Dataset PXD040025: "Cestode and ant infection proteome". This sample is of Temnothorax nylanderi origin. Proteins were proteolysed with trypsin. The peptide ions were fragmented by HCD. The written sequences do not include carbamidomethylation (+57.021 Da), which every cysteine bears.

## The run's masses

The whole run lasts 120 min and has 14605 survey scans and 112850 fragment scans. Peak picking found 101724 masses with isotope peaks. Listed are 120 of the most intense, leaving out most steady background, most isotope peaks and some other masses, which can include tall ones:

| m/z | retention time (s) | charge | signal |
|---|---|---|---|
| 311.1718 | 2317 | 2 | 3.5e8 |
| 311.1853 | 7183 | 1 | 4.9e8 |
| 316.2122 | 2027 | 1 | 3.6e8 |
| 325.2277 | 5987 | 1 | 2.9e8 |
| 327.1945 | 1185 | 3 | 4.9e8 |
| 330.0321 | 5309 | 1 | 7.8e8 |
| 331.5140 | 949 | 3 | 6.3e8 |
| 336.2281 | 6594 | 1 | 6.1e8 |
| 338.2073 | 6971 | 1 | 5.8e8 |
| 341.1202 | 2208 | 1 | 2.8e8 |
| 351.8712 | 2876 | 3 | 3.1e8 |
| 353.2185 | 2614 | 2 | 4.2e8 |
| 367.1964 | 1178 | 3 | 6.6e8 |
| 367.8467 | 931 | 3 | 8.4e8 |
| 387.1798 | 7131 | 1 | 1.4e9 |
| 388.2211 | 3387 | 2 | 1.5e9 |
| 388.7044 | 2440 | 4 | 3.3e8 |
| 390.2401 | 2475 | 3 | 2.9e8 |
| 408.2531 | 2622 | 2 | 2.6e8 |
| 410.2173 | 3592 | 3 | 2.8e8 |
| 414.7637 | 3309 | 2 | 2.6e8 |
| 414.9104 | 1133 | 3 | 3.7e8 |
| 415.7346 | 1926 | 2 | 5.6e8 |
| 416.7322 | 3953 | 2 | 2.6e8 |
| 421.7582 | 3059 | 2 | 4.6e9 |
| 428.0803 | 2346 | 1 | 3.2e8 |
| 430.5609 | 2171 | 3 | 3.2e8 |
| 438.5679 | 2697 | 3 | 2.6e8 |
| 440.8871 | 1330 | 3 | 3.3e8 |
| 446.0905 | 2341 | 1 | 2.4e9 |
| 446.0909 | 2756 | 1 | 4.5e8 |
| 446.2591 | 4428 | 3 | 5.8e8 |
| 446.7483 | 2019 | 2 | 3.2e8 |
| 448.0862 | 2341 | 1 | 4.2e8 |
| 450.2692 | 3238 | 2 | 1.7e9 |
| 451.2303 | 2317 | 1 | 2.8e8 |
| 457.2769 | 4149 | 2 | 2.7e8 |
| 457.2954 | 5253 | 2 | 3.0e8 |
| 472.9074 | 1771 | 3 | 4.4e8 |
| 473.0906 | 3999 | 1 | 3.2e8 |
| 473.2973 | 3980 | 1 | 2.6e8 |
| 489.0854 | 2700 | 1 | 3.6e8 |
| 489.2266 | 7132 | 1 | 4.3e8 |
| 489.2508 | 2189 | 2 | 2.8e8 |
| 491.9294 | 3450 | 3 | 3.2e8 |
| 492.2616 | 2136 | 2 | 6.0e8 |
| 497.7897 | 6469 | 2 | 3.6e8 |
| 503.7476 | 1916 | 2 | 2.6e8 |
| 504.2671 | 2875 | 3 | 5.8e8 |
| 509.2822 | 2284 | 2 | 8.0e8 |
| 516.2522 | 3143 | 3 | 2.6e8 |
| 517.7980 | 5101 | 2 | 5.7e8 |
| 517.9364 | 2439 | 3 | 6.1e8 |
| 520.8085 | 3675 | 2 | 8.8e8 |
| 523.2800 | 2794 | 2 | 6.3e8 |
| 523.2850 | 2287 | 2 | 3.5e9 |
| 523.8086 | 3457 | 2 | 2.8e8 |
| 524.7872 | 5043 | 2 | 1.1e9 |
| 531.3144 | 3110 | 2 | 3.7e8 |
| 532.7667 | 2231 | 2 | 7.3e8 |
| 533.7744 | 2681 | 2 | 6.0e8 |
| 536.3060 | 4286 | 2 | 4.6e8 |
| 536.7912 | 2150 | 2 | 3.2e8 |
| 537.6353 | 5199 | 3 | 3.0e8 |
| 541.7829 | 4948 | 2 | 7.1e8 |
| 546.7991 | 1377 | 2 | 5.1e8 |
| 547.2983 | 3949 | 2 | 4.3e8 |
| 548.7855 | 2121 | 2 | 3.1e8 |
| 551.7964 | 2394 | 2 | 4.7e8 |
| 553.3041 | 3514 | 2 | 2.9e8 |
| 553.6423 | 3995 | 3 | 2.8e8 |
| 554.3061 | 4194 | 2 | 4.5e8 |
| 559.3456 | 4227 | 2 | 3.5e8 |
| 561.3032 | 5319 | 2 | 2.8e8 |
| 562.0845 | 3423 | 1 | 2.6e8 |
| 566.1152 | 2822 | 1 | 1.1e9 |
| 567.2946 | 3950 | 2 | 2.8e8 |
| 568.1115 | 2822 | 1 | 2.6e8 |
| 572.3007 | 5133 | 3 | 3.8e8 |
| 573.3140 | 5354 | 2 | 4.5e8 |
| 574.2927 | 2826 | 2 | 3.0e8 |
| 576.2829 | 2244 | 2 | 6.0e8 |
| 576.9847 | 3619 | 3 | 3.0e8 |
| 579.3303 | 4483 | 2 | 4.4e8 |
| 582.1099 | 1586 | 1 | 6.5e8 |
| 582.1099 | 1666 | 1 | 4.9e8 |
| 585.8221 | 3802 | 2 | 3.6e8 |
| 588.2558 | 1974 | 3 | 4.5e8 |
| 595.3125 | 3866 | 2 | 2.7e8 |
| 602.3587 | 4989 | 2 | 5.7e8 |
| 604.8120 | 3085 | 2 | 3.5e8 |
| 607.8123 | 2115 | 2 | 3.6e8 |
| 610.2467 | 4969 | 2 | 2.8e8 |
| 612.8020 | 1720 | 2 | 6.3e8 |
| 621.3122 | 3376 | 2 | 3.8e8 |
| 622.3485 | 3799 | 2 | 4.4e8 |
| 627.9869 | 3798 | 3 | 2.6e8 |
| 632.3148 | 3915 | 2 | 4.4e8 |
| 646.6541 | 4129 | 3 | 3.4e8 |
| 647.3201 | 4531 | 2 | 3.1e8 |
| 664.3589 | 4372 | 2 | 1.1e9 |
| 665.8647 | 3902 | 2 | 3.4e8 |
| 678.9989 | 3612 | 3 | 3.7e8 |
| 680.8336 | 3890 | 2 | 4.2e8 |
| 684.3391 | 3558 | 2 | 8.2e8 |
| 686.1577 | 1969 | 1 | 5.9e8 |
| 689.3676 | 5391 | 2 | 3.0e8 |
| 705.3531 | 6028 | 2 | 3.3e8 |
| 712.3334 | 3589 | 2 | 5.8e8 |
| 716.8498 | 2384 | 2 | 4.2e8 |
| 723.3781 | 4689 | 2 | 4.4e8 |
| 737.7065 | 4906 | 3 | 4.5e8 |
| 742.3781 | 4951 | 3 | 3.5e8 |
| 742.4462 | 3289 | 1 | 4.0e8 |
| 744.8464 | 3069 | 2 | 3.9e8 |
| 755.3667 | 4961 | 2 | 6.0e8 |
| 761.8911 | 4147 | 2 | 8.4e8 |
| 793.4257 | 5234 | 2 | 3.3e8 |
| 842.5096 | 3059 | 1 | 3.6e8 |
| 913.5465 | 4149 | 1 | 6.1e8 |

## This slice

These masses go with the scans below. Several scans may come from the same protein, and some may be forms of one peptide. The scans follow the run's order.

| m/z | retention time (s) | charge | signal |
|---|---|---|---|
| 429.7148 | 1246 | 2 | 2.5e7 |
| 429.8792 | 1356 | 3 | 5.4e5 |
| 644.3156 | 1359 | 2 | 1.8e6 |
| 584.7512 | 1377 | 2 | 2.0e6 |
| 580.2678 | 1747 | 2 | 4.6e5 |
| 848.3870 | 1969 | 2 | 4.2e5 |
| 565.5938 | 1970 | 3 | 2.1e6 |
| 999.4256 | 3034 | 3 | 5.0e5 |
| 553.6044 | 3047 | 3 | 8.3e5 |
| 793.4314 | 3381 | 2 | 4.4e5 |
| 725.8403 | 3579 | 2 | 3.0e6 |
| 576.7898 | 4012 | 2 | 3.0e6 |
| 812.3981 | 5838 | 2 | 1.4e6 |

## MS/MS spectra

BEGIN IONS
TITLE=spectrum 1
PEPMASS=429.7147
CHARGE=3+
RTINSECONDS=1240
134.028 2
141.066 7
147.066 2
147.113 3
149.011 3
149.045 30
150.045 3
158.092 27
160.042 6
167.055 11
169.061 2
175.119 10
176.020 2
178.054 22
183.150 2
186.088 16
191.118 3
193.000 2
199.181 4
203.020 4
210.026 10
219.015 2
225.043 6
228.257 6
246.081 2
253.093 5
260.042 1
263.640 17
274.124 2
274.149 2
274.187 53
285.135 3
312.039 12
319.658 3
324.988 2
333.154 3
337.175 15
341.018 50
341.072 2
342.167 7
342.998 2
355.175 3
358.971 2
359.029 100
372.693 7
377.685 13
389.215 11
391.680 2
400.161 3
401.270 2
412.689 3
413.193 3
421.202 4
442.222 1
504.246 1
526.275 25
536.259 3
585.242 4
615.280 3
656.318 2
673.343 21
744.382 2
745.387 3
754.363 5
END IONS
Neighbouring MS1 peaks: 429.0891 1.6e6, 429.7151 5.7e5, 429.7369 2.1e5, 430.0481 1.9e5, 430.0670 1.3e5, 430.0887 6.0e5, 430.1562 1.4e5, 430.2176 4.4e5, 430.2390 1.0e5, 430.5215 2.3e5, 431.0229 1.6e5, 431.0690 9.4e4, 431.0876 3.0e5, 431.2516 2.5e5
Interpreted peaks: none made
Sequence: no reliable match

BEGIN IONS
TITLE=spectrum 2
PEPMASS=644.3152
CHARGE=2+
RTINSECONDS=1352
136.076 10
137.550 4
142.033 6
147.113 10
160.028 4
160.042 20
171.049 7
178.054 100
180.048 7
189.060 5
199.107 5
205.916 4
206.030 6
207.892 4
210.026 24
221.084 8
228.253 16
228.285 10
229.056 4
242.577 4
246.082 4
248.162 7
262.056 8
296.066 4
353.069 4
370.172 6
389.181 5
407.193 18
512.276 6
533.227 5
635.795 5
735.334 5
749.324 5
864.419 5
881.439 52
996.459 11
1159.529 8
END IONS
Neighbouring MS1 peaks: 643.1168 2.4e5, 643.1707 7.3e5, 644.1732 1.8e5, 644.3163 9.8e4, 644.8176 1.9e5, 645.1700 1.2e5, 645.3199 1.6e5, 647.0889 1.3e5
Interpreted peaks: 147.11 (y1) | 248.16 (y2) | 512.28 (y4) | 881.44 (y8) | 996.46 (y9) | 1159.53 (y10) | 407.19 (b3) | 864.42 (y8-NH3) | 389.18 (b3-H2O) | 370.17 (int PSGQ) | 136.08 (Y immonium)
Sequence: KYDPSGQYTTK, probability 99%
Source protein: Ejaculatory bulb-specific protein 3-like (LOC112452872, A0A6J1PHK7, Temnothorax curvispinosus)

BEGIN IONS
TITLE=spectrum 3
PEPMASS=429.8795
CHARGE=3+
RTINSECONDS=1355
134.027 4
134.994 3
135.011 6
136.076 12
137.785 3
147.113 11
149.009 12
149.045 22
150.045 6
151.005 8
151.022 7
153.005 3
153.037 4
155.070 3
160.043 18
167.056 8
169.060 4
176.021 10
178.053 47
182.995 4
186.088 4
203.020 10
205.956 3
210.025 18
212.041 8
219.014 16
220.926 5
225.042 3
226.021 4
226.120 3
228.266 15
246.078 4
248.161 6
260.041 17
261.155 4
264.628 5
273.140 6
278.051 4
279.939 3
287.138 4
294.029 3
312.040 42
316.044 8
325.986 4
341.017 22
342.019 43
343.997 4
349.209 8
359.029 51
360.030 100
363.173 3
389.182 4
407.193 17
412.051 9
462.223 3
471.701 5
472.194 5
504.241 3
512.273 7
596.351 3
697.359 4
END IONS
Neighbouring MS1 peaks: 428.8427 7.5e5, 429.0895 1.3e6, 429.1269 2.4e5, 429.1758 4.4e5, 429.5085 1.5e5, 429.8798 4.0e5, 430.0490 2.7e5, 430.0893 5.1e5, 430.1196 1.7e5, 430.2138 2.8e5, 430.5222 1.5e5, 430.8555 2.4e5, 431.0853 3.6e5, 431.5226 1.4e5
The same neutral mass as scan 2, at another charge and at about the same time. Shared peaks include scan 2's b3, y1, y2 and y4.
Interpreted peaks: 147.11 (y1) | 248.16 (y2) | 349.21 (y3) | 512.27 (y4) | 697.36 (y6) | 407.19 (b3) | 504.24 (b4) | 389.18 (b3-H2O) | 287.14 (b5-H2O++) | 136.08 (Y immonium)
Sequence: KYDPSGQYTTK, probability 90%
Source protein: Ejaculatory bulb-specific protein 3-like (LOC112452872, A0A6J1PHK7, Temnothorax curvispinosus)

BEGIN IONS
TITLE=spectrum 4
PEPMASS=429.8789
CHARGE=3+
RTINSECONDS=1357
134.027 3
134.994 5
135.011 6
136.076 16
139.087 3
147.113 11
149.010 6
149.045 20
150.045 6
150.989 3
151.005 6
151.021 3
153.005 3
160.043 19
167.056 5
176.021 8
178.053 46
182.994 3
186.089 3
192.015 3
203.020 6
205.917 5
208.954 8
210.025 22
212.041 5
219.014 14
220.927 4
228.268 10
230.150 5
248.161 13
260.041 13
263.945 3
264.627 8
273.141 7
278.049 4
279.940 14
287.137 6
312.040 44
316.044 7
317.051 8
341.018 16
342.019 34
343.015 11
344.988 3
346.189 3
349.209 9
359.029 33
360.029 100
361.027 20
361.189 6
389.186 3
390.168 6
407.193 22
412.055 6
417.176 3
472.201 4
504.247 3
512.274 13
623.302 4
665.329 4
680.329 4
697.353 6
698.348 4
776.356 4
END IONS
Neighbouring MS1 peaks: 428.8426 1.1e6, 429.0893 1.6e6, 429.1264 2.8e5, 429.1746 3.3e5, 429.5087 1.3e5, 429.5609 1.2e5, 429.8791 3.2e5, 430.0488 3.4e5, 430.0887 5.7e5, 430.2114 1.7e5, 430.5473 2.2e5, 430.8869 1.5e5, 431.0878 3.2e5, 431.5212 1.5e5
Same neutral mass as scan 2, at another charge and at about the same time. The peaks in common include scan 2's b3, y1, y2 and y4.
Interpreted peaks: 147.11 (y1) | 248.16 (y2) | 349.21 (y3) | 512.27 (y4) | 697.35 (y6) | 407.19 (b3) | 504.25 (b4) | 776.36 (b7) | 230.15 (y2-H2O) | 623.30 (y5-NH3) | 680.33 (y6-NH3) | 389.19 (b3-H2O) | 390.17 (b3-NH3) | 287.14 (b5-H2O++) | 136.08 (Y immonium)
Sequence: KYDPSGQYTTK, probability 99%
Source protein: Ejaculatory bulb-specific protein 3-like (LOC112452872, A0A6J1PHK7, Temnothorax curvispinosus)

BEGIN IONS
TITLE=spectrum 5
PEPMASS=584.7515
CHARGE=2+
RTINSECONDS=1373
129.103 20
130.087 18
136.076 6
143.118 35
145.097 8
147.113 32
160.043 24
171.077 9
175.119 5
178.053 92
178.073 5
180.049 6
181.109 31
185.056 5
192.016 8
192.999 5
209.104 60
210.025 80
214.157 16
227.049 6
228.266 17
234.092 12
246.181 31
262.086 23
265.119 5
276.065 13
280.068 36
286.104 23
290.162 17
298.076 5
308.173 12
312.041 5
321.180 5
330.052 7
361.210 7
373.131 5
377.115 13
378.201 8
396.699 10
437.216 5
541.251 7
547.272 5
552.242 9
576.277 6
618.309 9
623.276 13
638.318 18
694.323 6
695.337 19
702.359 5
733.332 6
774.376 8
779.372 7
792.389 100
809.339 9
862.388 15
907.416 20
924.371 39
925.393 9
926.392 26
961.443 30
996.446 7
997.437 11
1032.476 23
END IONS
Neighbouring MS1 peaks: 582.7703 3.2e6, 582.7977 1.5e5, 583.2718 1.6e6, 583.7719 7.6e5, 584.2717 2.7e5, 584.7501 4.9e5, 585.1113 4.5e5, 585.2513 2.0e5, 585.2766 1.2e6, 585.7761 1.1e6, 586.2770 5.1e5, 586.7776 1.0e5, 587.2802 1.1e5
Interpreted peaks: 147.11 (y1) | 321.18 (y3) | 378.20 (y4) | 638.32 (y6) | 695.34 (y7) | 792.39 (y8) | 396.70 (y8++) | 907.42 (y9) | 262.09 (b2) | 377.12 (b3) | 129.10 (y1-H2O) | 130.09 (y1-NH3) | 774.38 (y8-H2O) | 234.09 (a2) | 136.08 (Y immonium)
Sequence: TCDPGPYGSSK, probability 99%
Source protein: Uncharacterized protein LOC112453007 (LOC112453007, A0A6J1PIA9, Temnothorax curvispinosus)

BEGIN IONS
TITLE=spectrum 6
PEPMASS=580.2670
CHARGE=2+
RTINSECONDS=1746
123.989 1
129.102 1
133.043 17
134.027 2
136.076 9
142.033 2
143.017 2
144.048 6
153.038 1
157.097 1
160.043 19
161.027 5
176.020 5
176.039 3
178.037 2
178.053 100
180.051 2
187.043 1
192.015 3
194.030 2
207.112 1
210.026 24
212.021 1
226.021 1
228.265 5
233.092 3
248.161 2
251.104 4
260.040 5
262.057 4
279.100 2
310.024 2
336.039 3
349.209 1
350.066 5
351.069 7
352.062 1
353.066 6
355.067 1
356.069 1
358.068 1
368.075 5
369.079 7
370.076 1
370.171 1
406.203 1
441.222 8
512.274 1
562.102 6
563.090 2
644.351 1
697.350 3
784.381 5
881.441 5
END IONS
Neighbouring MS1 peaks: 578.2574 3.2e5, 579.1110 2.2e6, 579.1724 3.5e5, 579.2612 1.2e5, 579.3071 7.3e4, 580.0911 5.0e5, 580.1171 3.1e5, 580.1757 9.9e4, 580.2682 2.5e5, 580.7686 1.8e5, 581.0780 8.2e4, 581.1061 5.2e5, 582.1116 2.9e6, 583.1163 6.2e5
Relative to scan 4, the neutral mass is about 128.10 Da lighter. The peaks in common include that scan's y2, y3, y4 and y6. Shifted by that mass: that scan's b3 to 279.10 (b2 here).
Interpreted peaks: 248.16 (y2) | 349.21 (y3) | 512.27 (y4) | 697.35 (y6) | 784.38 (y7) | 881.44 (y8) | 441.22 (y8++) | 279.10 (b2) | 129.10 (y1-H2O) | 251.10 (a2) | 136.08 (Y immonium)
Sequence: YDPSGQYTTK, probability 90%
Source protein: Ejaculatory bulb-specific protein 3-like (LOC112452872, A0A6J1PHK7, Temnothorax curvispinosus)

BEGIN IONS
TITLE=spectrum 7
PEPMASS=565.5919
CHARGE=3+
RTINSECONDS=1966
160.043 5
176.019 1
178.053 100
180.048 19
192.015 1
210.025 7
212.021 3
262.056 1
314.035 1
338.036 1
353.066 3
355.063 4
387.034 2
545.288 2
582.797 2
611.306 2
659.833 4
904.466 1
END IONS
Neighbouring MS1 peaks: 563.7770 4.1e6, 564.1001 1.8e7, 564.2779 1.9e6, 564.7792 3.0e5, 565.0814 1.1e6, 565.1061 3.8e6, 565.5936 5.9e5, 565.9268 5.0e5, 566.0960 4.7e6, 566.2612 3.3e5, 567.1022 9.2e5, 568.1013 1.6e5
Interpreted peaks: 545.29 (y4) | 904.47 (y8) | 582.80 (y10++) | 611.31 (y11++) | 659.83 (y12++)
Sequence: TCDPGPYGSSKPICR, probability 90%
Source protein: Uncharacterized protein LOC112453007 (LOC112453007, A0A6J1PIA9, Temnothorax curvispinosus)

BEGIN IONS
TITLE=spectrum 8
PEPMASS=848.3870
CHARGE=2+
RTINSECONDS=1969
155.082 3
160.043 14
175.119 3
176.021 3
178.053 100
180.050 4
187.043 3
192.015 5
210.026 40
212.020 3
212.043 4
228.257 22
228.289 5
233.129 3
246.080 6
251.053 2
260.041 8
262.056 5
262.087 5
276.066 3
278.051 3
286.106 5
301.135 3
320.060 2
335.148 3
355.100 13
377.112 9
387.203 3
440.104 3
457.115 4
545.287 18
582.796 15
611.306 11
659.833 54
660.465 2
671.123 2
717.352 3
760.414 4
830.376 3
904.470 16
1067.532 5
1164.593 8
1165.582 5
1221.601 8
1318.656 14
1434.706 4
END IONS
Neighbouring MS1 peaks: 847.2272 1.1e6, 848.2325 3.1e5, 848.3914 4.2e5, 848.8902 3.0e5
Interpreted peaks: 175.12 (y1) | 335.15 (y2) | 545.29 (y4) | 760.41 (y6) | 904.47 (y8) | 1067.53 (y9) | 1164.59 (y10) | 582.80 (y10++) | 1221.60 (y11) | 611.31 (y11++) | 1318.66 (y12) | 659.83 (y12++) | 717.35 (y13++) | 262.09 (b2) | 377.11 (b3)
Sequence: TCDPGPYGSSKPICR at M+1, probability 99%
Source protein: Uncharacterized protein LOC112453007 (LOC112453007, A0A6J1PIA9, Temnothorax curvispinosus)

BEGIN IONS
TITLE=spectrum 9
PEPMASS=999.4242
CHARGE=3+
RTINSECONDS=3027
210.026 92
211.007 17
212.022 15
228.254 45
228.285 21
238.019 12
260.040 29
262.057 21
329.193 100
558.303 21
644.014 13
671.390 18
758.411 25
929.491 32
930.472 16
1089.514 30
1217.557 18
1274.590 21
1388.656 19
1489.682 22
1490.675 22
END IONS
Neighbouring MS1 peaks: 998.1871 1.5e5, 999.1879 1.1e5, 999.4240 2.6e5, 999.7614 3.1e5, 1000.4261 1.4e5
Interpreted peaks: 329.19 (y3) | 558.30 (y5) | 671.39 (y6) | 758.41 (y7) | 929.49 (y9) | 1089.51 (y10) | 1217.56 (y11) | 1274.59 (y12) | 1388.66 (y13) | 1489.68 (y14) | 1490.68 (y14 13C)
Sequence: QCSTPYHDEM[+15.9949]EITNGQCGNSLTQPGR, probability 90%
Source protein: Uncharacterized protein LOC112453007 (LOC112453007, A0A6J1PIA9, Temnothorax curvispinosus)

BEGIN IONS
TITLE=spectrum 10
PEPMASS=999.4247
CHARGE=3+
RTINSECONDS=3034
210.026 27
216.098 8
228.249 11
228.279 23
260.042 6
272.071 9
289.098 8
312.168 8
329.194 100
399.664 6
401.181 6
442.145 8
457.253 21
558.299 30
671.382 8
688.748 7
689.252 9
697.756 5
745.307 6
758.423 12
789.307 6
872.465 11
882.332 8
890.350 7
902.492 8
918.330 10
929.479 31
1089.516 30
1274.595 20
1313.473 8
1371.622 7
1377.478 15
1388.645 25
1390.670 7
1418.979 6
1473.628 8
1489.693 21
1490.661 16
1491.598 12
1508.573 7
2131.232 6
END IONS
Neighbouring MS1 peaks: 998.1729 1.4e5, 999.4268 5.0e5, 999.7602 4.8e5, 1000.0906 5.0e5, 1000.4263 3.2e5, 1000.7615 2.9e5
Same precursor as scan 9 and at about the same time. Shared peaks include that scan's y5, y6, y7, y9, y10, y12, y13 and y14.
Interpreted peaks: 329.19 (y3) | 457.25 (y4) | 558.30 (y5) | 671.38 (y6) | 758.42 (y7) | 872.47 (y8) | 929.48 (y9) | 1089.52 (y10) | 1274.60 (y12) | 1388.65 (y13) | 1489.69 (y14) | 289.10 (b2) | 697.76 (b11++) | 890.35 (b15++) | 312.17 (y3-NH3) | 1371.62 (y13-NH3) | 272.07 (b2-NH3) | 1377.48 (b11-NH3) | 688.75 (b11-H2O++) | 689.25 (b11-NH3++) | 216.10 (int TN) | 401.18 (int TNGQ)
Sequence: QCSTPYHDEM[+15.9949]EITNGQCGNSLTQPGR, probability 95%
Source protein: Uncharacterized protein LOC112453007 (LOC112453007, A0A6J1PIA9, Temnothorax curvispinosus)

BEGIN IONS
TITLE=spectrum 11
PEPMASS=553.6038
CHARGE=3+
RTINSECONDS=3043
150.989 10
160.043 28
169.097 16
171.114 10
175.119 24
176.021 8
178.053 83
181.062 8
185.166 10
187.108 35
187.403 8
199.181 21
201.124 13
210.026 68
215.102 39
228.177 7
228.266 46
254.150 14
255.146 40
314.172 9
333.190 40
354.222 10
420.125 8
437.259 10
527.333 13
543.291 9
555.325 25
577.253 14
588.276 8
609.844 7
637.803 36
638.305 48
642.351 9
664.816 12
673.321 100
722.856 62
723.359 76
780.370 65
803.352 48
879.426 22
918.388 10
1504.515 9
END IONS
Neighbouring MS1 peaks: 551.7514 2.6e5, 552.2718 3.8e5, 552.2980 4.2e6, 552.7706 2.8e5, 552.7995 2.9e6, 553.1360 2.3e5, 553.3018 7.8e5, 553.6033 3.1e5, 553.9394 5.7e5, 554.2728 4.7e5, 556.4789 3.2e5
Interpreted peaks: 175.12 (y1) | 333.19 (y3) | 577.25 (y5) | 803.35 (y7) | 918.39 (y8) | 637.80 (y11++) | 673.32 (y12++) | 722.86 (y13++) | 780.37 (y14++) | 215.10 (b2) | 314.17 (b3) | 187.11 (a2) | 171.11 (int VA) | 201.12 (int SL) | 638.31 (y11++ 13C) | 723.36 (y13++ 13C)
Sequence: VDVASLRDPEEDSAR, probability 99%
Source protein: Cytochrome b-c1 complex subunit Rieske, mitochondrial (LOC112454328, A0A6J1PPZ8, Temnothorax curvispinosus)

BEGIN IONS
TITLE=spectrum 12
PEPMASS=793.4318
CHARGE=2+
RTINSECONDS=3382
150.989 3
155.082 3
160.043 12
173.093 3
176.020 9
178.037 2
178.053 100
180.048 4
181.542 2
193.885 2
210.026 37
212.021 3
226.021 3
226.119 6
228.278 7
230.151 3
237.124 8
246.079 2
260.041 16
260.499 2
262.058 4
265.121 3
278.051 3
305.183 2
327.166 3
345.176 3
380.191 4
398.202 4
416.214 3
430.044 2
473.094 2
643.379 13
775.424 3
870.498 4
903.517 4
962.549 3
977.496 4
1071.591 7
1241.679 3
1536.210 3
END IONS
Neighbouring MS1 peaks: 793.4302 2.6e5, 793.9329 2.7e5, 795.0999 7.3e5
Interpreted peaks: 305.18 (y3) | 643.38 (y7) | 870.50 (y10) | 1071.59 (y12) | 1241.68 (y14) | 173.09 (b2) | 345.18 (b4) | 416.21 (b5) | 155.08 (b2-H2O) | 226.12 (b3-H2O) | 327.17 (b4-H2O) | 398.20 (b5-H2O)
Sequence: ATATAVSNGGIPVAATGK, probability 90%
Source protein: Cytochrome b-c1 complex subunit Rieske, mitochondrial (LOC112454328, A0A6J1PPZ8, Temnothorax curvispinosus)

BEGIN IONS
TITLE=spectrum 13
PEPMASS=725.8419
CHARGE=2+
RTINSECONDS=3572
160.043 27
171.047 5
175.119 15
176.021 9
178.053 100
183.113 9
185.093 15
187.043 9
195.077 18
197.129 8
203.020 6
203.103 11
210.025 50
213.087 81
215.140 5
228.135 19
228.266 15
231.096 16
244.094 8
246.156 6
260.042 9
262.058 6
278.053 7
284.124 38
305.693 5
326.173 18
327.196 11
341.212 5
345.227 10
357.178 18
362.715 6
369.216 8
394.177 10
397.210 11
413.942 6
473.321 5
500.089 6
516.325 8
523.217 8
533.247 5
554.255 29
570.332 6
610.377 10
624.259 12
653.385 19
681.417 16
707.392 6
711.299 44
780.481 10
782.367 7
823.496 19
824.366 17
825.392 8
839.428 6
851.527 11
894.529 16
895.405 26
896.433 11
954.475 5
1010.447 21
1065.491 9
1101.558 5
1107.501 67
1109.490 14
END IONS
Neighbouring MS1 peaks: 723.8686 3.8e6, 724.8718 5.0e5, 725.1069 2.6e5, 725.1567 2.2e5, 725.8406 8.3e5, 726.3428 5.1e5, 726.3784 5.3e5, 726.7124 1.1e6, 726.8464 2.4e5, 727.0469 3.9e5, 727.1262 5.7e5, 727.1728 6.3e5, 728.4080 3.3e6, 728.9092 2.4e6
Interpreted peaks: 394.18 (y3) | 523.22 (y4) | 624.26 (y5) | 711.30 (y6) | 895.41 (y8) | 1010.45 (y9) | 1107.50 (y10) | 554.26 (y10++) | 231.10 (b2) | 213.09 (b2-H2O) | 326.17 (b3-H2O) | 203.10 (a2) | 284.12 (int PDA) | 397.21 (int LPDA)
Sequence: ETLPDALSTECSK, probability 99%
Source protein: Ejaculatory bulb-specific protein 3-like (LOC112452872, A0A6J1PHK7, Temnothorax curvispinosus)

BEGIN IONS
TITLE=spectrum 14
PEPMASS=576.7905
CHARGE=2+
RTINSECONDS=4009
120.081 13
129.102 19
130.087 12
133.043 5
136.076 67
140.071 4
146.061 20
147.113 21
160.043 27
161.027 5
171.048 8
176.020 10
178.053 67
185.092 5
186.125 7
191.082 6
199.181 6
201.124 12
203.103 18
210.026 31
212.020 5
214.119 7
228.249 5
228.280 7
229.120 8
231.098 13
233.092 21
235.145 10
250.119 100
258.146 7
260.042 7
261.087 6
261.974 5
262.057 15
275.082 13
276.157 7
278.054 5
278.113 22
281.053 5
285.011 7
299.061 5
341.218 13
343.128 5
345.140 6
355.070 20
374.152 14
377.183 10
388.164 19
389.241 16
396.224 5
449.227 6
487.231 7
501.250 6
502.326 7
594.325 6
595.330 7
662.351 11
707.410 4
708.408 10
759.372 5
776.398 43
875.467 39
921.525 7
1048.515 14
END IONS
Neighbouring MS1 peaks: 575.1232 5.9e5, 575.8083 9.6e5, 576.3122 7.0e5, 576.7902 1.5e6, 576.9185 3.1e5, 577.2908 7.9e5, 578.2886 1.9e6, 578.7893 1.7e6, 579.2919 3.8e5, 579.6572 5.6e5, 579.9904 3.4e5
Interpreted peaks: 147.11 (y1) | 276.16 (y2) | 389.24 (y3) | 502.33 (y4) | 662.35 (y5) | 776.40 (y6) | 875.47 (y7) | 278.11 (b2) | 377.18 (b3) | 129.10 (y1-H2O) | 130.09 (y1-NH3) | 258.15 (y2-H2O) | 759.37 (y6-NH3) | 261.09 (b2-NH3) | 250.12 (a2) | 186.13 (int VN-CO) | 214.12 (int VN) | 275.08 (int NC) | 374.15 (int VNC) | 388.16 (int NCL) | 487.23 (int VNCL) | 501.25 (int NCLL) | 133.04 (C(cam) immonium) | 136.08 (Y immonium)
Sequence: NYVNCLLEK, probability 99%
Source protein: Ejaculatory bulb-specific protein 3-like (LOC112452872, A0A6J1PHK7, Temnothorax curvispinosus)

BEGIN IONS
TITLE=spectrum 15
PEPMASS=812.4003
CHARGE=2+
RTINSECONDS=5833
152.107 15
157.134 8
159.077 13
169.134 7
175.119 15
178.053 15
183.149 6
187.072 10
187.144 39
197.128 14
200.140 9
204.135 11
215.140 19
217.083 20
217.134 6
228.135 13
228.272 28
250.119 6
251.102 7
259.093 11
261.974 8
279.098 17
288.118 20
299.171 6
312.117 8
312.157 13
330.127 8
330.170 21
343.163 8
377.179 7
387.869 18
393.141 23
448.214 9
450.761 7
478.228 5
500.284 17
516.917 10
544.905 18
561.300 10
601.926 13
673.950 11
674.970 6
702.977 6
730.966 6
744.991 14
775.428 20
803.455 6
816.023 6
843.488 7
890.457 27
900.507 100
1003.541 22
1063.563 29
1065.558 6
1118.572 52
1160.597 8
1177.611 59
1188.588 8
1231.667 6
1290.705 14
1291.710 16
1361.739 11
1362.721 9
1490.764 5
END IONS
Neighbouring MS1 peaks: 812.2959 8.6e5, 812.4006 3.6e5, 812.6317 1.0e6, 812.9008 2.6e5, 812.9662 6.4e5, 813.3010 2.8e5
Interpreted peaks: 175.12 (y1) | 377.18 (y3) | 448.21 (y4) | 561.30 (y5) | 775.43 (y7) | 890.46 (y8) | 1003.54 (y9) | 1118.57 (y10) | 1231.67 (y11) | 279.10 (b2) | 393.14 (b3) | 251.10 (a2) | 343.16 (int DNI)
Sequence: YDNIDLDTILASDR, probability 99%
Source protein: Ejaculatory bulb-specific protein 3-like (LOC112452872, A0A6J1PHK7, Temnothorax curvispinosus)

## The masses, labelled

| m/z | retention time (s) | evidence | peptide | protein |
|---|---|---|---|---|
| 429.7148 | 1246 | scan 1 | unknown | - |
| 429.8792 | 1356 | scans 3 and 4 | KYDPSGQYTTK | Ejaculatory bulb-specific protein 3-like (A0A6J1PHK7) |
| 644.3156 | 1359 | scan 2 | KYDPSGQYTTK | Ejaculatory bulb-specific protein 3-like (A0A6J1PHK7) |
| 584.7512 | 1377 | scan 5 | TCDPGPYGSSK | Uncharacterized protein LOC112453007 (A0A6J1PIA9) |
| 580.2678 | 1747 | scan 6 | YDPSGQYTTK | Ejaculatory bulb-specific protein 3-like (A0A6J1PHK7) |
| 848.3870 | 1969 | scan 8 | TCDPGPYGSSKPICR at M+1 | Uncharacterized protein LOC112453007 (A0A6J1PIA9) |
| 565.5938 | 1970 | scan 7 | TCDPGPYGSSKPICR | Uncharacterized protein LOC112453007 (A0A6J1PIA9) |
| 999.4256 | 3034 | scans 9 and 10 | QCSTPYHDEM[+15.9949]EITNGQCGNSLTQPGR | Uncharacterized protein LOC112453007 (A0A6J1PIA9) |
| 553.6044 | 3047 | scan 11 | VDVASLRDPEEDSAR | Cytochrome b-c1 complex subunit Rieske, mitochondrial (A0A6J1PPZ8) |
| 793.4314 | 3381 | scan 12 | ATATAVSNGGIPVAATGK | Cytochrome b-c1 complex subunit Rieske, mitochondrial (A0A6J1PPZ8) |
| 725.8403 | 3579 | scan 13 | ETLPDALSTECSK | Ejaculatory bulb-specific protein 3-like (A0A6J1PHK7) |
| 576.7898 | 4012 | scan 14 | NYVNCLLEK | Ejaculatory bulb-specific protein 3-like (A0A6J1PHK7) |
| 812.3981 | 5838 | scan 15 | YDNIDLDTILASDR | Ejaculatory bulb-specific protein 3-like (A0A6J1PHK7) |

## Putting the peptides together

- Scans 2, 3, 4, 6, 13, 14 and 15: 5 peptides of Ejaculatory bulb-specific protein 3-like (LOC112452872, A0A6J1PHK7, Temnothorax curvispinosus). These scans cover residues 25-38, 42-50, 62-74 and 104-114 of its 126 residues.
- Scans 5, 7, 8, 9 and 10: 3 peptides of Uncharacterized protein LOC112453007 (LOC112453007, A0A6J1PIA9, Temnothorax curvispinosus). These scans cover residues 54-68 and 83-108 of its 153 residues.
- Scans 11 and 12: 2 peptides of Cytochrome b-c1 complex subunit Rieske, mitochondrial (LOC112454328, A0A6J1PPZ8, Temnothorax curvispinosus). These scans cover residues 16-33 and 191-205 of its 275 residues.